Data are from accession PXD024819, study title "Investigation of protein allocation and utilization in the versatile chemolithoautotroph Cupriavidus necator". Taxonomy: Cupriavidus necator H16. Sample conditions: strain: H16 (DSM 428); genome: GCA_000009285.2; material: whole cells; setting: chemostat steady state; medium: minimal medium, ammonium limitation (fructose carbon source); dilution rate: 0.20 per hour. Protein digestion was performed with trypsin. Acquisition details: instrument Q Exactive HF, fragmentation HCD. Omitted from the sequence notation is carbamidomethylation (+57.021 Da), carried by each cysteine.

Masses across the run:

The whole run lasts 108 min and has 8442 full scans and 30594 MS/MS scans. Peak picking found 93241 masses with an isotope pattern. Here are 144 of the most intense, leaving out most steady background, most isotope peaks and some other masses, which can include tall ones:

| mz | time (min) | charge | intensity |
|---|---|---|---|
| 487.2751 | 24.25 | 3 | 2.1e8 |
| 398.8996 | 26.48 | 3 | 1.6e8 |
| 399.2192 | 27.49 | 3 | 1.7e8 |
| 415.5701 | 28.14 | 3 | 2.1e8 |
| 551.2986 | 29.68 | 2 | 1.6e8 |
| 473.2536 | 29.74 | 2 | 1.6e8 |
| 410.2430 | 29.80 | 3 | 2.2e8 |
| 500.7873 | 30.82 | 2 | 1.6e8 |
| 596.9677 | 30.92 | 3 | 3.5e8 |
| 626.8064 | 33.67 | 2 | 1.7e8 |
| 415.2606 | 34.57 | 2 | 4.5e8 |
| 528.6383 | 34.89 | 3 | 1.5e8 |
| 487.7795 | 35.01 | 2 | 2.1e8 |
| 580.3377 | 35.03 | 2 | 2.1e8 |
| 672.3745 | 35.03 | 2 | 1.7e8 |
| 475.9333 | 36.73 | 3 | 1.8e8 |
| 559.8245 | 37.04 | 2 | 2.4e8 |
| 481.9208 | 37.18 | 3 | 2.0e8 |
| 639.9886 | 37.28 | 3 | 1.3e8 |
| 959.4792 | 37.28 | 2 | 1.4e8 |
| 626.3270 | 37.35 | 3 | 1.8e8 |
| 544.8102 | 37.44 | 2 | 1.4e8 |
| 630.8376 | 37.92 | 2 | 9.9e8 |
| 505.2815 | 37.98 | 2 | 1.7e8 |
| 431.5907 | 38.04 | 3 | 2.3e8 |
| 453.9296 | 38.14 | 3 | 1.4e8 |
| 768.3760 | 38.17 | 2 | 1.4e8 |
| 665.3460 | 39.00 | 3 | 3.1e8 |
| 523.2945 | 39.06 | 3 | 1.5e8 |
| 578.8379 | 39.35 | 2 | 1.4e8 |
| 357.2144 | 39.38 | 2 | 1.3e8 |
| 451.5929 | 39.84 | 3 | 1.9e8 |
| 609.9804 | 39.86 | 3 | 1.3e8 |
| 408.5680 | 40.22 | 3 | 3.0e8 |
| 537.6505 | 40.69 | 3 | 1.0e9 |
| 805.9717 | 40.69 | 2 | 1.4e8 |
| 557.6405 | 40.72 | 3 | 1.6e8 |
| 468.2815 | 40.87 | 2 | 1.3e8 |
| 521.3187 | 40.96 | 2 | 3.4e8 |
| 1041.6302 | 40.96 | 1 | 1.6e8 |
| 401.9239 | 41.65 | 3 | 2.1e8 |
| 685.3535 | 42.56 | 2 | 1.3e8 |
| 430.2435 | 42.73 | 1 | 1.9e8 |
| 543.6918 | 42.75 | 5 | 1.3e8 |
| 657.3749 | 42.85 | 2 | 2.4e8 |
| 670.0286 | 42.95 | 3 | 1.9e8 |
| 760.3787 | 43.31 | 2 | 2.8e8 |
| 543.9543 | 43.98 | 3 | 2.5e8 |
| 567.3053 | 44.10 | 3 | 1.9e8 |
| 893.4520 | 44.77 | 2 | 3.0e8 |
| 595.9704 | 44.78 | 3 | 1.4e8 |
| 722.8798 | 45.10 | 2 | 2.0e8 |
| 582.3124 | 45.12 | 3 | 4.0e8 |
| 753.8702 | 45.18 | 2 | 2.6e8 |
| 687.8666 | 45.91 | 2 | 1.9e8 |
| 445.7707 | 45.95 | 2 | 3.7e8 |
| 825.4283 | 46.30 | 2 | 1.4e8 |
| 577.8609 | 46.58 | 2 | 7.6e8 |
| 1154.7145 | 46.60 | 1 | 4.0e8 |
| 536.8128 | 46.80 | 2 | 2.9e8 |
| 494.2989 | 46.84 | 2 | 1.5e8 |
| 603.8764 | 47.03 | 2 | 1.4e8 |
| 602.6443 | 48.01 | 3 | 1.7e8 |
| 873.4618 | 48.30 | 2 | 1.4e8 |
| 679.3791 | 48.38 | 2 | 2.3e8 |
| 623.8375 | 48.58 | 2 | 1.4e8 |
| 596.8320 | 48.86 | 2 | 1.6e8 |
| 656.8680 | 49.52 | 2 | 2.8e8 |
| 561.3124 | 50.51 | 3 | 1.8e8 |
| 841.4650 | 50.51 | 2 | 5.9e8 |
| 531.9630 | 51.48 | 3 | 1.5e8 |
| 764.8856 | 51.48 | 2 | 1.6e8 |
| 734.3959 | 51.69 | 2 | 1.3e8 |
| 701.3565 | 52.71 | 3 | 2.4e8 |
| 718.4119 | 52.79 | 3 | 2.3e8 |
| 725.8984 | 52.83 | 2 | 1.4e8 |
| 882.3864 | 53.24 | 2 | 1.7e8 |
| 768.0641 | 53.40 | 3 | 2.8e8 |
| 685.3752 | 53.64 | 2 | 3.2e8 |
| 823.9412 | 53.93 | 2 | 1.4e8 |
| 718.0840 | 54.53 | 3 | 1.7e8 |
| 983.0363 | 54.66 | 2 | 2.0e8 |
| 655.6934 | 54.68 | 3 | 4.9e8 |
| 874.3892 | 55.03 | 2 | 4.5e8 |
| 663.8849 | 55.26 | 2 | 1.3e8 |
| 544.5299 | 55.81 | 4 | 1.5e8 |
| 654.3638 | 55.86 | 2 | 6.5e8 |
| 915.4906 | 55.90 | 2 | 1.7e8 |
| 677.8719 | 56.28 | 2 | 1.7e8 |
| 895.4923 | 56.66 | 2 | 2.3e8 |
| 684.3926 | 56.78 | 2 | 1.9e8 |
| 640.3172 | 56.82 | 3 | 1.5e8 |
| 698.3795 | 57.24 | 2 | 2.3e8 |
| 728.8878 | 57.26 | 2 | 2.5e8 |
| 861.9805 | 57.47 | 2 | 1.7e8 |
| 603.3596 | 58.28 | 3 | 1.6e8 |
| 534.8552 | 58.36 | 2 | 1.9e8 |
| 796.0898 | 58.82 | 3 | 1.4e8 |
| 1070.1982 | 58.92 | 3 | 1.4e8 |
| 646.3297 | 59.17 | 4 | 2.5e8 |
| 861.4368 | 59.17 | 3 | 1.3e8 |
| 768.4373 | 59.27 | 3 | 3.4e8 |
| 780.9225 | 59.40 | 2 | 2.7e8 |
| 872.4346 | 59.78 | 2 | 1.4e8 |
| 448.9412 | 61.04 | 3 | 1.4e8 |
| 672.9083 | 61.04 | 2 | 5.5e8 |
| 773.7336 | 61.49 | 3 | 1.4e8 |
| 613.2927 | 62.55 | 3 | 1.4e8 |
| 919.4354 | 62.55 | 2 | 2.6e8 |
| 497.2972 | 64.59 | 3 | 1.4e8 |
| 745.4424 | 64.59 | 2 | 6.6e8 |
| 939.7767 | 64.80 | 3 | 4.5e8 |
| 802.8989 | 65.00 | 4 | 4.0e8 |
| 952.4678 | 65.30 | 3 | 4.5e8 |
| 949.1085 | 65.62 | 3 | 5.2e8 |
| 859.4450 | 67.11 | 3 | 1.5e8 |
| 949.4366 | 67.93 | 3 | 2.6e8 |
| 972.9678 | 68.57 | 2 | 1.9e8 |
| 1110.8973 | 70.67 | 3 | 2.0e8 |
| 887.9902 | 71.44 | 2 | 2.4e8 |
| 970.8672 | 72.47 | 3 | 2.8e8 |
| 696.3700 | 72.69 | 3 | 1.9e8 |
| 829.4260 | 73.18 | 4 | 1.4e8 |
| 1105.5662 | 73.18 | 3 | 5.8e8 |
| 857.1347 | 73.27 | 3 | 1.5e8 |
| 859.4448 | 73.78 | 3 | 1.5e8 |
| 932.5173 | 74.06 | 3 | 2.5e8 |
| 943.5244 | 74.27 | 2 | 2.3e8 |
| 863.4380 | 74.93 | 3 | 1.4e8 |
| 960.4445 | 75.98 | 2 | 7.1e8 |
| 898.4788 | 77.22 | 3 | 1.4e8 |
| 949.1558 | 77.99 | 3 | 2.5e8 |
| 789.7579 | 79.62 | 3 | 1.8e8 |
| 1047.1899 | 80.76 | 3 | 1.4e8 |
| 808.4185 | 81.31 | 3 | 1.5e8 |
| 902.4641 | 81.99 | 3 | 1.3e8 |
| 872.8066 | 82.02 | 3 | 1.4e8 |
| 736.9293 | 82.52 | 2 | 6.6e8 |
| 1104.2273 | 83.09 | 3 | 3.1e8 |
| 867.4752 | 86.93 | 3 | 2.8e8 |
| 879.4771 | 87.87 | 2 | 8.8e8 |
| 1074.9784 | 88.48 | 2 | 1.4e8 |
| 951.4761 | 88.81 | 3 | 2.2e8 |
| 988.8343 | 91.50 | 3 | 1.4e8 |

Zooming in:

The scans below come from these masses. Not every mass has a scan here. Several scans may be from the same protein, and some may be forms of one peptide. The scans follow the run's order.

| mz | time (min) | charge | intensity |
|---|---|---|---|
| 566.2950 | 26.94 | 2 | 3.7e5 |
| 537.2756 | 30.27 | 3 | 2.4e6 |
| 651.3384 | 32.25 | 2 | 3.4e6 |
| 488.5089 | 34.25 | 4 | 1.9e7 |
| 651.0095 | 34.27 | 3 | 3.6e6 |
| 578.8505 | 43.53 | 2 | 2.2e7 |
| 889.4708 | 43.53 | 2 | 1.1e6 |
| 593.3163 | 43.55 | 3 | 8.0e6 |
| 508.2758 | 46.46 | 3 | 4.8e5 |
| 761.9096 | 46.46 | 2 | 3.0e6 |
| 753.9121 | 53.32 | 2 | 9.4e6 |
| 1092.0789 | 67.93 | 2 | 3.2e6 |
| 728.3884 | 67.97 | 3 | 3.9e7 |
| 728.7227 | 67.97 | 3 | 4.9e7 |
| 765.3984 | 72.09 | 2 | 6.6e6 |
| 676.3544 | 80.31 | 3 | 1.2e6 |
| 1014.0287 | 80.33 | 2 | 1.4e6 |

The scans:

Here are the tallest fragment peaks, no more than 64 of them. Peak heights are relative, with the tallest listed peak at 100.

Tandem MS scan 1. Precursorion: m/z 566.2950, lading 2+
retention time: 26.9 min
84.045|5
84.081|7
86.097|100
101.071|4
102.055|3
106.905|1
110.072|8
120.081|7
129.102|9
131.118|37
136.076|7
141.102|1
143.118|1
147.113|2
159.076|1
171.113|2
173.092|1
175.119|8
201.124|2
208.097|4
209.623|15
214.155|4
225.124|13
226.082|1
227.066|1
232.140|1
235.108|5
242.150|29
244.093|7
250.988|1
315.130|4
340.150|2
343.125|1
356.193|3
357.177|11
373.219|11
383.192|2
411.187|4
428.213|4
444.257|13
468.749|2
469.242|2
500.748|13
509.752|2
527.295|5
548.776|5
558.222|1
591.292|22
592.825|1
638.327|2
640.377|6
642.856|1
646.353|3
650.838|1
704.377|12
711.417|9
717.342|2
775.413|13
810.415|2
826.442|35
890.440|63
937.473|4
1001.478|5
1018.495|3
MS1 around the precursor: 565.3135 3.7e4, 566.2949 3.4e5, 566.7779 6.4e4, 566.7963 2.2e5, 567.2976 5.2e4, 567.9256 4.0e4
Annotation: 175.12 [y1 +R] | 373.22 [y3 +PT] | 444.26 [y4 +A] | 591.29 [y5 +M(ox)] | 704.38 [y6 +I] | 775.41 [y7 +A] | 890.44 [y8 +D] | 1018.50 [y9 +Q] | 509.75 [y9++] | 242.15 [b2 +LQ] | 357.18 [b3 +D] | 428.21 [b4 +A] | 356.19 [y3-NH3] | 527.30 [y5-CH4SO] | 640.38 [y6-CH4SO] | 711.42 [y7-CH4SO] | 826.44 [y8-CH4SO] | 1001.48 [y9-NH3] | 500.75 [y9-H2O++] | 225.12 [b2-NH3] | 340.15 [b3-NH3] | 411.19 [b4-NH3] | 214.16 [a2] | 244.09 [internal QD] | 315.13 [internal QDA] | 84.05 [Imm-Q-NH3] | 86.10 [Imm-L/I] | 101.07 [Imm-Q]
Potential peptides:
1) LQDAIM(ox)APTR | 0.99

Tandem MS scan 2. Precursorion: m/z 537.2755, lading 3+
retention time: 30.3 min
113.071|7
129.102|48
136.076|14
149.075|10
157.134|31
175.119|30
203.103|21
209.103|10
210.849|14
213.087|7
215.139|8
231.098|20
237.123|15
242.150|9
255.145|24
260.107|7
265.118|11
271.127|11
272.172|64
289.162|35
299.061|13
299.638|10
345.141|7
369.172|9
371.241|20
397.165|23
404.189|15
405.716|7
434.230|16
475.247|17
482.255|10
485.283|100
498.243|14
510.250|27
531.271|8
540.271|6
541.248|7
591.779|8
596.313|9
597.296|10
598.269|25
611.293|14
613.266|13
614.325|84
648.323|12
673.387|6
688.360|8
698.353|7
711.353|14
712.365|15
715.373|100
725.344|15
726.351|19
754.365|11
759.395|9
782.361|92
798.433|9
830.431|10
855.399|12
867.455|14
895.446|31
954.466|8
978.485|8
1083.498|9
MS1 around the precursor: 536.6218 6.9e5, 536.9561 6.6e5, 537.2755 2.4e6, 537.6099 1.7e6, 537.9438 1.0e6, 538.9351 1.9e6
Annotation: 175.12 [y1 +R] | 272.17 [y2 +P] | 371.24 [y3 +V] | 485.28 [y4 +N] | 614.33 [y5 +E] | 715.37 [y6 +T] | 260.11 [b3 +GMA] | 397.17 [b4 +H] | 510.25 [b5 +I] | 611.29 [b6 +T] | 725.34 [b8 +GG] | 782.36 [b9 +G] | 895.45 [b10 +L] | 255.15 [y2-NH3] | 596.31 [y5-H2O] | 597.30 [y5-NH3] | 698.35 [y6-NH3] | 978.49 [b11-H2O] | 369.17 [a4] | 482.26 [a5] | 754.37 [a9] | 867.46 [a10] | 531.27 [parent-H2O+++] | 203.10 [internal TE-CO] | 209.10 [internal AH] | 213.09 [internal TE-H2O] | 215.14 [internal IT] | 231.10 [internal TE] | 345.14 [internal TEN]
Potential peptides:
1) GMAHITGGGLTENVPR | 0.99
Likely interfering peptide: MQTYEVELDGHER, 3+, precursor 536.24. Ions: 498.24 [y4] | 613.27 [y5] | 726.35 [y6] | 855.40 [y7] | 954.47 [y8]

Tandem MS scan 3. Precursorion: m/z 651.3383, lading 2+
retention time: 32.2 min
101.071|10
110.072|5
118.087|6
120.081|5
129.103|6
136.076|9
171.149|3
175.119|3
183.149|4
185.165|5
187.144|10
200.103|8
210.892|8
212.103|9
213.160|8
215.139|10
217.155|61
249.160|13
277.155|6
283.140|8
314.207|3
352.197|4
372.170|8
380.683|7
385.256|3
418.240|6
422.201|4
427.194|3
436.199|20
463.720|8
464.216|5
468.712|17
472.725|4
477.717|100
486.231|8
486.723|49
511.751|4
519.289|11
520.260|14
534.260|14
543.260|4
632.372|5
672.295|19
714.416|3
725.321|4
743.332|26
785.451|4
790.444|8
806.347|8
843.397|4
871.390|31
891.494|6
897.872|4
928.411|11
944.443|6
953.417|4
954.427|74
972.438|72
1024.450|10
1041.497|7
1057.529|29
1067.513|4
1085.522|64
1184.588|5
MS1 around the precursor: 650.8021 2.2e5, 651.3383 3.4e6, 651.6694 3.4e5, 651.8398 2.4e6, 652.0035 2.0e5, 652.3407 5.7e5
Annotation: 118.09 [y1 +V] | 217.16 [y2 +V] | 486.23 [b4] | 672.30 [b6 +GE] | 743.33 [b7 +A] | 372.17 [b7++] | 871.39 [b8 +Q] | 436.20 [b8++] | 972.44 [b9 +T] | 486.72 [b9++] | 1085.52 [b10 +I] | 1184.59 [b11 +V] | 725.32 [b7-H2O] | 427.19 [b8-H2O++] | 954.43 [b9-H2O] | 477.72 [b9-H2O++] | 1067.51 [b10-H2O] | 534.26 [b10-H2O++] | 843.40 [a8] | 944.44 [a9] | 1057.53 [a10] | 185.17 [internal IV-CO] | 187.14 [internal TI-CO] | 200.10 [internal AQ] | 213.16 [internal IV] | 215.14 [internal TI] | 314.21 [internal TIV] | 101.07 [Imm-Q]
Potential peptides:
1) ERAEGEAQTIVV | 0.99

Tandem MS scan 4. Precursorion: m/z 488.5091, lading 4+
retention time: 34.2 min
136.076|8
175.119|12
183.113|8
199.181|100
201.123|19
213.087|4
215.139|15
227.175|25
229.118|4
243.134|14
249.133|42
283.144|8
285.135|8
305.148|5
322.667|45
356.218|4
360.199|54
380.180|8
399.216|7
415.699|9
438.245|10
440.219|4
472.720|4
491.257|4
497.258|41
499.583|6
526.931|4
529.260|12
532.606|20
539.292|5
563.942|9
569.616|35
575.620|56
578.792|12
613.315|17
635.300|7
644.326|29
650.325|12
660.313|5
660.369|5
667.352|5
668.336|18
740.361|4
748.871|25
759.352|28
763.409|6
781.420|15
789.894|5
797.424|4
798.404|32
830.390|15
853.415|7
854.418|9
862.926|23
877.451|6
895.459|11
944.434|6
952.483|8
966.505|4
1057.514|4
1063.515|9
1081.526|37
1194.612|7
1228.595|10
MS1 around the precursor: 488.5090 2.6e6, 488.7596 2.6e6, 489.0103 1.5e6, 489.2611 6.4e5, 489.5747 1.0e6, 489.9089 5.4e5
Annotation: 175.12 [y1 +R] | 360.20 [y3 +GQ] | 497.26 [y4 +H] | 249.13 [y4++] | 644.33 [y5 +F] | 322.67 [y5++] | 759.35 [y6 +D] | 380.18 [y6++] | 830.39 [y7 +A] | 415.70 [y7++] | 944.43 [y8 +N] | 472.72 [y8++] | 1057.51 [y9 +L] | 529.26 [y9++] | 635.30 [y11++ +PD] | 748.87 [y13++ +AR] | 499.58 [y13+++] | 798.40 [y14++ +V] | 532.61 [y14+++] | 862.93 [y15++ +E] | 575.62 [y15+++] | 613.32 [y16+++ +I] | 227.18 [b2 +II] | 356.22 [b3 +E] | 740.36 [y13-NH3++] | 789.89 [y14-NH3++] | 854.42 [y15-NH3++] | 199.18 [a2] | 201.12 [internal EV-CO] | 213.09 [internal PD] | 215.14 [internal IE-CO] | 229.12 [internal EV] | 243.13 [internal IE] | 285.14 [internal FH]
Potential peptides:
1) IIEVARPDLNADFHGQR | 0.99

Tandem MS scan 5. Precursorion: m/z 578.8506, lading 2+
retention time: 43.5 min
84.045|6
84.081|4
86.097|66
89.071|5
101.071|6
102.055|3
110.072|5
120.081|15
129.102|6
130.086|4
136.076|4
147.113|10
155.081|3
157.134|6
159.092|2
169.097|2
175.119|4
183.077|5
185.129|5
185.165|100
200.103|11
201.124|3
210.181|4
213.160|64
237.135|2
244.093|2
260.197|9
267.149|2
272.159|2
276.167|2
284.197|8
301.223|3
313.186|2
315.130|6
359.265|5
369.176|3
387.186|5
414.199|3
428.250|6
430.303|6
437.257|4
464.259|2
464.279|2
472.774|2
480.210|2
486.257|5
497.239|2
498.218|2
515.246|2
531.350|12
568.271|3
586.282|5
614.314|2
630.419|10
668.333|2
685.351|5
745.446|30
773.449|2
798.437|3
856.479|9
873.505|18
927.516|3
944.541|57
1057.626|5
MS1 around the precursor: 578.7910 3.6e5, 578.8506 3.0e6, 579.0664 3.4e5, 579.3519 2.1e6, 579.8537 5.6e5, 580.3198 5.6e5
Annotation: 147.11 [y1 +K] | 260.20 [y2 +L] | 359.27 [y3 +V] | 430.30 [y4 +A] | 531.35 [y5 +T] | 630.42 [y6 +V] | 745.45 [y7 +D] | 873.51 [y8 +Q] | 437.26 [y8++] | 944.54 [y9 +A] | 472.77 [y9++] | 1057.63 [y10 +L] | 213.16 [b2 +VL] | 284.20 [b3 +A] | 798.44 [b8] | 129.10 [y1-H2O] | 130.09 [y1-NH3] | 856.48 [y8-NH3] | 428.25 [y8-H2O++] | 927.52 [y9-NH3] | 464.26 [y9-NH3++] | 185.17 [a2] | 157.13 [internal LA-CO] | 185.13 [internal LA] | 200.10 [internal AQ] | 201.12 [internal VT] | 244.09 [internal QD] | 272.16 [internal VTA] | 313.19 [internal LAQ] | 315.13 [internal AQD] | 387.19 [internal DVTA] | 414.20 [internal AQDV] | 84.05 [Imm-Q-NH3] | 84.08 [Imm-K-NH3] | 86.10 [Imm-L/I] | 101.07 [Imm-Q]
Potential peptides:
1) VLAQDVTAVLK | 0.99

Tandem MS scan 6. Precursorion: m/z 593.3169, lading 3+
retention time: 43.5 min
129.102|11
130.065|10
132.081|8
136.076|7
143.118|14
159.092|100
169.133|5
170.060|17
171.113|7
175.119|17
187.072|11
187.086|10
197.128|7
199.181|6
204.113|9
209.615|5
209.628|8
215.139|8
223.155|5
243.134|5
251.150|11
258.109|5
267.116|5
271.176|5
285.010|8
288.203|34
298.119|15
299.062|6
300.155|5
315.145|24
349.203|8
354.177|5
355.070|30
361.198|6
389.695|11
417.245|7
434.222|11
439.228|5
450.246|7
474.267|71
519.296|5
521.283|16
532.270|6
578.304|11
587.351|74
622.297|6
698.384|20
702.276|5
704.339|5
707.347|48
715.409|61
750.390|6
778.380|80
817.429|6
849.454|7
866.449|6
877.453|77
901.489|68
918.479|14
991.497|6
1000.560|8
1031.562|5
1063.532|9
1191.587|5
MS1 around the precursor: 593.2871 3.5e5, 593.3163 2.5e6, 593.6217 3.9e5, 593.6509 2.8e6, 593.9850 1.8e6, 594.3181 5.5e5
Annotation: 175.12 [y1 +R] | 288.20 [y2 +I] | 417.25 [y3 +E] | 474.27 [y4 +G] | 587.35 [y5 +I] | 715.41 [y6 +Q] | 901.49 [y7 +W] | 1000.56 [y8 +V] | 251.15 [b2 +HL] | 450.25 [b4 +QA] | 521.28 [b5 +A] | 578.30 [b6 +G] | 707.35 [b7 +E] | 354.18 [b7++] | 778.38 [b8 +A] | 389.70 [b8++] | 877.45 [b9 +V] | 439.23 [b9++] | 1063.53 [b10 +W] | 532.27 [b10++] | 1191.59 [b11 +Q] | 271.18 [y2-NH3] | 698.38 [y6-NH3] | 349.20 [y6-H2O++] | 361.20 [b3-H2O] | 223.16 [a2] | 750.39 [a8] | 849.45 [a9] | 143.12 [internal AV-CO] | 171.11 [internal AV] | 187.07 [internal GE] | 215.14 [internal EI-CO] | 243.13 [internal EI] | 258.11 [internal AGE] | 300.16 [internal EAV] | 315.15 [internal WQ] | 159.09 [Imm-W]
Potential peptides:
1) HLQAAGEAVWQIGEIR | 0.99

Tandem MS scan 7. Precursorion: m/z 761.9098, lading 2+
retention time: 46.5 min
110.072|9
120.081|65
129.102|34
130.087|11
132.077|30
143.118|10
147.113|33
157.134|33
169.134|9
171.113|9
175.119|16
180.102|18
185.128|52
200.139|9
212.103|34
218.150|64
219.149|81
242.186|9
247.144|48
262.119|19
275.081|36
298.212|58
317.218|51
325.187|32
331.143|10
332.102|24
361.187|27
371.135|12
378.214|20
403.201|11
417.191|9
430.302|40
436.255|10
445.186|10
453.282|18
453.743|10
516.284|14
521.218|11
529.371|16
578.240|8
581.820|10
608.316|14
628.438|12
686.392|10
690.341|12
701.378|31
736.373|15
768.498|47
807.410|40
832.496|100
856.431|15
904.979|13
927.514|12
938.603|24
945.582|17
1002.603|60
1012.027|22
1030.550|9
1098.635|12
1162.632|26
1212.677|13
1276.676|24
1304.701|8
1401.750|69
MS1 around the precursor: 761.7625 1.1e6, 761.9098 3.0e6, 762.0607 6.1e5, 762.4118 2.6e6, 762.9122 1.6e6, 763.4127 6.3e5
Annotation: 147.11 [y1 +K] | 218.15 [y2 +A] | 317.22 [y3 +V] | 430.30 [y4 +I] | 529.37 [y5 +V] | 628.44 [y6 +V] | 832.50 [y8 +GM(ox)] | 945.58 [y9 +I] | 1002.60 [y10 +G] | 1162.63 [y11 +C] | 581.82 [y11++] | 1276.68 [y12 +N] | 247.14 [b2 +VF] | 361.19 [b3 +N] | 521.22 [b4 +C] | 578.24 [b5 +G] | 129.10 [y1-H2O] | 130.09 [y1-NH3] | 200.14 [y2-H2O] | 768.50 [y8-CH4SO] | 938.60 [y10-CH4SO] | 1098.64 [y11-CH4SO] | 1212.68 [y12-CH4SO] | 219.15 [a2] | 143.12 [internal GI-CO] | 171.11 [internal GI] | 262.12 [internal FN] | 275.08 [internal NC] | 331.14 [internal CGI] | 332.10 [internal NCG] | 403.20 [internal GM(ox)VV] | 445.19 [internal NCGI] | 120.08 [Imm-F]
Potential peptides:
1) VFNCGIGM(ox)VVIVAK | 0.99

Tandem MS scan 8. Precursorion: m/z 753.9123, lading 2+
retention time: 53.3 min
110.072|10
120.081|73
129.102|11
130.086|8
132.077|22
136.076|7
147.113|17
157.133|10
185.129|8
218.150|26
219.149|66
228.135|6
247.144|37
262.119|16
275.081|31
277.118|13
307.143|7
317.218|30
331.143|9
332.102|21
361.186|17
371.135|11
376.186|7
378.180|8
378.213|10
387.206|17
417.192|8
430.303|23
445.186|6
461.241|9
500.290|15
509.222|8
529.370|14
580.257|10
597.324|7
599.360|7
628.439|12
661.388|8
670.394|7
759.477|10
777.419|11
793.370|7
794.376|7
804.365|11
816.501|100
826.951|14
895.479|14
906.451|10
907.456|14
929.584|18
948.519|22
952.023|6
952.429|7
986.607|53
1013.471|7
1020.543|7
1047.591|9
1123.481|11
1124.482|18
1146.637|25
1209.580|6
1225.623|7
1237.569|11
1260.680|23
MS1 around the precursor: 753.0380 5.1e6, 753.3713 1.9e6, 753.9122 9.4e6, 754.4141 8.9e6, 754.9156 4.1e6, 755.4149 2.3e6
Against scan 7, this peptide measures about 16.00 Da lighter. Recurring here: scan 7's b2, b3, y1, y2, y3, y4, y5 and y6. Moved by the same mass: that scan's y8 to 816.50, y9 to 929.58, y10 to 986.61, y11 to 1146.64, y12 to 1260.68.
Annotation: 147.11 [y1 +K] | 218.15 [y2 +A] | 317.22 [y3 +V] | 430.30 [y4 +I] | 529.37 [y5 +V] | 628.44 [y6 +V] | 759.48 [y7 +M] | 816.50 [y8 +G] | 929.58 [y9 +I] | 986.61 [y10 +G] | 1146.64 [y11 +C] | 1260.68 [y12 +N] | 247.14 [b2 +VF] | 361.19 [b3 +N] | 129.10 [y1-H2O] | 130.09 [y1-NH3] | 219.15 [a2] | 228.14 [internal GIG] | 262.12 [internal FN] | 275.08 [internal NC] | 331.14 [internal CGI] | 332.10 [internal NCG] | 387.21 [internal GMVV] | 445.19 [internal NCGI] | 120.08 [Imm-F]
Potential peptides:
1) VFNCGIGMVVIVAK | 0.99
Likely interfering peptide: AIFEVMGVTNVVTK, 2+, precursor 754.41. Ions: 185.13 [b2] | 461.24 [b4] | 661.39 [y6] | 948.52 [y9] | 1047.59 [y10]

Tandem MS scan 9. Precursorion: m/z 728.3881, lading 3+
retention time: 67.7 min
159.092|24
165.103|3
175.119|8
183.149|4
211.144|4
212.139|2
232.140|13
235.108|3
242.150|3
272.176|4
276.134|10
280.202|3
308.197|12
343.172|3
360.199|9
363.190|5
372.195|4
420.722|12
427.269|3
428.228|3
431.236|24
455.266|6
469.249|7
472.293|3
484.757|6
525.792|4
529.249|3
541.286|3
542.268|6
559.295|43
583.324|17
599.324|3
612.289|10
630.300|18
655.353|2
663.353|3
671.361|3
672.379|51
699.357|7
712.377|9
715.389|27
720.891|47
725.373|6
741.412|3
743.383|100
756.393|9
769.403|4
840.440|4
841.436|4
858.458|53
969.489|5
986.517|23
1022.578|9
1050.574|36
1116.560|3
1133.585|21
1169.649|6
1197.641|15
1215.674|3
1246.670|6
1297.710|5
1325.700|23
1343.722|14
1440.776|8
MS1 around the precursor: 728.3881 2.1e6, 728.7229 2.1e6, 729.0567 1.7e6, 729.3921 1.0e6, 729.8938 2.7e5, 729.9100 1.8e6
Annotation: 175.12 [y1 +R] | 232.14 [y2 +G] | 360.20 [y3 +Q] | 431.24 [y4 +A] | 559.30 [y5 +Q] | 672.38 [y6 +L] | 858.46 [y7 +W] | 986.52 [y8 +Q] | 1133.59 [y9 +F] | 1246.67 [y10 +L] | 1343.72 [y11 +P] | 1440.78 [y12 +P] | 720.89 [y12++] | 343.17 [b3 +RDA] | 529.25 [b4 +W] | 630.30 [b5 +T] | 743.38 [b6 +L] | 372.20 [b6++] | 840.44 [b7 +P] | 420.72 [b7++] | 469.25 [b8++ +P] | 1050.57 [b9 +L] | 525.79 [b9++] | 1197.64 [b10 +F] | 599.32 [b10++] | 1325.70 [b11 +Q] | 663.35 [b11++] | 756.39 [b12++ +W] | 542.27 [y5-NH3] | 655.35 [y6-NH3] | 841.44 [y7-NH3] | 969.49 [y8-NH3] | 1116.56 [y9-NH3] | 712.38 [y12-NH3++] | 612.29 [b5-H2O] | 725.37 [b6-H2O] | 363.19 [b6-H2O++] | 715.39 [a6] | 1022.58 [a9] | 1169.65 [a10] | 1297.71 [a11] | 183.15 [internal LP-CO] | 211.14 [internal LP] | 242.15 [internal LQ] | 276.13 [internal FQ] | 308.20 [internal LPP] | 428.23 [internal QWL] | 455.27 [internal PPLF] | 583.32 [internal PPLFQ] | 769.40 [internal PPLFQW] | 159.09 [Imm-W]
Potential peptides:
1) RDAWTLPPLFQWLQAQGR | 0.99

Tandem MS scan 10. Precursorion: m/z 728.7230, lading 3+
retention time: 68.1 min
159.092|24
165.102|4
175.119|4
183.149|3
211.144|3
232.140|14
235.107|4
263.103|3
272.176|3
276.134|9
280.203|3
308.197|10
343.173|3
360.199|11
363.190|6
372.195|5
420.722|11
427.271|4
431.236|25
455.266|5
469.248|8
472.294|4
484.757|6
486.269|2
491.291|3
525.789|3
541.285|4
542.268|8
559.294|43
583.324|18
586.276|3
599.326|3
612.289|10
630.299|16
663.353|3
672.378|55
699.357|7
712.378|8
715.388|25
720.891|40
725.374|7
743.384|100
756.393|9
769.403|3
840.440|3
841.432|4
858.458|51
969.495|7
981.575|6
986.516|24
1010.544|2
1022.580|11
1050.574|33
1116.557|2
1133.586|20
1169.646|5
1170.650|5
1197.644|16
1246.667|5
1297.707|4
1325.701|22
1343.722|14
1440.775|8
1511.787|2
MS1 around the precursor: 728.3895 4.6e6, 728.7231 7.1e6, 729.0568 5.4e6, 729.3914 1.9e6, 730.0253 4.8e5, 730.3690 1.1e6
Annotation: 175.12 [y1 +R] | 232.14 [y2 +G] | 360.20 [y3 +Q] | 431.24 [y4 +A] | 559.29 [y5 +Q] | 672.38 [y6 +L] | 858.46 [y7 +W] | 986.52 [y8 +Q] | 1133.59 [y9 +F] | 1246.67 [y10 +L] | 1343.72 [y11 +P] | 1440.78 [y12 +P] | 720.89 [y12++] | 343.17 [b3 +RDA] | 630.30 [b5 +WT] | 743.38 [b6 +L] | 372.20 [b6++] | 840.44 [b7 +P] | 420.72 [b7++] | 469.25 [b8++ +P] | 1050.57 [b9 +L] | 525.79 [b9++] | 1197.64 [b10 +F] | 599.33 [b10++] | 1325.70 [b11 +Q] | 663.35 [b11++] | 1511.79 [b12 +W] | 756.39 [b12++] | 542.27 [y5-NH3] | 841.43 [y7-NH3] | 969.50 [y8-NH3] | 1116.56 [y9-NH3] | 712.38 [y12-NH3++] | 612.29 [b5-H2O] | 725.37 [b6-H2O] | 363.19 [b6-H2O++] | 715.39 [a6] | 1022.58 [a9] | 1169.65 [a10] | 1297.71 [a11] | 183.15 [internal LP-CO] | 211.14 [internal LP] | 276.13 [internal FQ] | 308.20 [internal LPP] | 455.27 [internal PPLF] | 486.27 [internal PLFQ] | 583.32 [internal PPLFQ] | 769.40 [internal PPLFQW] | 159.09 [Imm-W] | 1170.65 [a10 M+1]
Potential peptides:
1) RDAWTLPPLFQWLQAQGR selected as M+1 | 0.99

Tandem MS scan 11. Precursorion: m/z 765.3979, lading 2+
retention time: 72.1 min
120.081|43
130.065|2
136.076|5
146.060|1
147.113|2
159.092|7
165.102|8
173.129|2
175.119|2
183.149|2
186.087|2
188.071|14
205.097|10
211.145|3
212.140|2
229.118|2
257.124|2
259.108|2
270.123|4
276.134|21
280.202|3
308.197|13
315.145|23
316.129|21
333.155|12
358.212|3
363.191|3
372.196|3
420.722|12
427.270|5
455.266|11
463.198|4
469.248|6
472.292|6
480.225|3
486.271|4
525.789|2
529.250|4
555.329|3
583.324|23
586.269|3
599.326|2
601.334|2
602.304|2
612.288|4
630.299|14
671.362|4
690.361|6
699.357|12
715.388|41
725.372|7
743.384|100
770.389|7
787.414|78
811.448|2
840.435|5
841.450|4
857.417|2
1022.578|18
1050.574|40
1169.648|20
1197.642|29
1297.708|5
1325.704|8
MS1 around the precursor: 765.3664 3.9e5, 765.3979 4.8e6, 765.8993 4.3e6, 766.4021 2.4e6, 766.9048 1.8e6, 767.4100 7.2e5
Against scan 9, this peptide measures about 653.36 Da lighter. Recurring here: that scan's b7, b7++, b8++, b9, b9++, b10, b10++ and b11. Moved by the same mass: that scan's y7 to 205.10 (y1 here), y8 to 333.16 (y2 here), y9 to 480.23 (y3 here), y11 to 690.36 (y5 here), y12 to 787.41 (y6 here).
Annotation: 205.10 [y1 +W] | 333.16 [y2 +Q] | 480.23 [y3 +F] | 690.36 [y5 +PL] | 787.41 [y6 +P] | 529.25 [b4] | 630.30 [b5 +T] | 743.38 [b6 +L] | 372.20 [b6++] | 840.44 [b7 +P] | 420.72 [b7++] | 469.25 [b8++ +P] | 1050.57 [b9 +L] | 525.79 [b9++] | 1197.64 [b10 +F] | 599.33 [b10++] | 1325.70 [b11 +Q] | 315.15 [y2-H2O] | 316.13 [y2-NH3] | 463.20 [y3-NH3] | 770.39 [y6-NH3] | 612.29 [b5-H2O] | 725.37 [b6-H2O] | 363.19 [b6-H2O++] | 602.30 [a5] | 715.39 [a6] | 1022.58 [a9] | 1169.65 [a10] | 1297.71 [a11] | 183.15 [internal LP-CO] | 211.15 [internal LP] | 276.13 [internal FQ] | 308.20 [internal LPP] | 358.21 [internal PLF] | 455.27 [internal PPLF] | 486.27 [internal PLFQ] | 583.32 [internal PPLFQ] | 120.08 [Imm-F] | 159.09 [Imm-W]
Potential peptides:
1) RDAWTLPPLFQW | 0.99

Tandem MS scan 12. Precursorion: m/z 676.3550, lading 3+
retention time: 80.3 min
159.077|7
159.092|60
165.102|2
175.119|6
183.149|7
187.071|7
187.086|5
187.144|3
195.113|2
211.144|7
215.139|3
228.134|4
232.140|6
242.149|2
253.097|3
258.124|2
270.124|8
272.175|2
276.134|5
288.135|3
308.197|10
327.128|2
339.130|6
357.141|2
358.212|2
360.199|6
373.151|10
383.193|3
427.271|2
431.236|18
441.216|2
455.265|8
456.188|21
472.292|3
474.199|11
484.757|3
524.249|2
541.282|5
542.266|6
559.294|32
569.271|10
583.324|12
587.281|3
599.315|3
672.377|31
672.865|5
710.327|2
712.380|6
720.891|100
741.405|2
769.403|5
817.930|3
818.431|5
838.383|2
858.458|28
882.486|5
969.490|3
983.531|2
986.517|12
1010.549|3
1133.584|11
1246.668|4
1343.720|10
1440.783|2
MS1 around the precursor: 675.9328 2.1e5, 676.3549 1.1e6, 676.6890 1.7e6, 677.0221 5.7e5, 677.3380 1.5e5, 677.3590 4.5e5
Against scan 9, the neutral mass is about 156.10 Da lighter. The peaks in common include that scan's y6, y7, y8, y9, y10, y11, y12 and y12++. Shifted by that mass: that scan's b3 to 187.07 (b2 here), b4 to 373.15 (b3 here), b5 to 474.20 (b4 here), b6 to 587.28 (b5 here).
Annotation: 175.12 [y1 +R] | 232.14 [y2 +G] | 360.20 [y3 +Q] | 431.24 [y4 +A] | 559.29 [y5 +Q] | 672.38 [y6 +L] | 858.46 [y7 +W] | 986.52 [y8 +Q] | 1133.58 [y9 +F] | 1246.67 [y10 +L] | 1343.72 [y11 +P] | 1440.78 [y12 +P] | 720.89 [y12++] | 187.07 [b2 +DA] | 373.15 [b3 +W] | 474.20 [b4 +T] | 587.28 [b5 +L] | 542.27 [y5-NH3] | 969.49 [y8-NH3] | 712.38 [y12-NH3++] | 456.19 [b4-H2O] | 569.27 [b5-H2O] | 159.08 [a2] | 183.15 [internal LP-CO] | 187.14 [internal TL-CO] | 195.11 [internal PP] | 211.14 [internal LP] | 215.14 [internal TL] | 242.15 [internal LQ] | 258.12 [internal AW] | 270.12 [internal WT-H2O] | 276.13 [internal FQ] | 288.14 [internal WT] | 308.20 [internal LPP] | 358.21 [internal PLF] | 455.27 [internal PPLF] | 583.32 [internal PPLFQ] | 769.40 [internal PPLFQW] | 159.09 [Imm-W]
Potential peptides:
1) DAWTLPPLFQWLQAQGR | 0.99

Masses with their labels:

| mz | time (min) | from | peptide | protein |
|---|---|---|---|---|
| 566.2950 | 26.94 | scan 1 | LQDAIM(ox)APTR | purM |
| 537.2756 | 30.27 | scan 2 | GMAHITGGGLTENVPR | purM |
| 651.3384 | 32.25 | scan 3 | ERAEGEAQTIVV | purM |
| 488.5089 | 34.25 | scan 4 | IIEVARPDLNADFHGQR | purM |
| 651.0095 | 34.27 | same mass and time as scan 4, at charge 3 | IIEVARPDLNADFHGQR | purM |
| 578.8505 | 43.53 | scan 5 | VLAQDVTAVLK | purM |
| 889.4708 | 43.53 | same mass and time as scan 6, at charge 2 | HLQAAGEAVWQIGEIR | purM |
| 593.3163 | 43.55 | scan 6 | HLQAAGEAVWQIGEIR | purM |
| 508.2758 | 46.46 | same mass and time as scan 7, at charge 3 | VFNCGIGM(ox)VVIVAK | purM |
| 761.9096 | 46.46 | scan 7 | VFNCGIGM(ox)VVIVAK | purM |
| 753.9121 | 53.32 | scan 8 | VFNCGIGMVVIVAK | purM |
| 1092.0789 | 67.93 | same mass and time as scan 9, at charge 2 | RDAWTLPPLFQWLQAQGR | purM |
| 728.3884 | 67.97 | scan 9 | RDAWTLPPLFQWLQAQGR | purM |
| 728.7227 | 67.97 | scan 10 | RDAWTLPPLFQWLQAQGR selected as M+1 | purM |
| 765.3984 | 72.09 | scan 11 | RDAWTLPPLFQW | purM |
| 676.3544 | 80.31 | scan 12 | DAWTLPPLFQWLQAQGR | purM |
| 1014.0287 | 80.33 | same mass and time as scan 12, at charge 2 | DAWTLPPLFQWLQAQGR | purM |

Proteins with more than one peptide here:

- Scans 1, 2, 3, 4, 5, 6, 7, 8, 9, 10, 11 and 12: 10 peptides of Phosphoribosylformylglycinamidine cyclo-ligase (purM, Q0K769). These scans cover residues 205-231, 248-292, 301-314 and 323-350 of its 350 residues.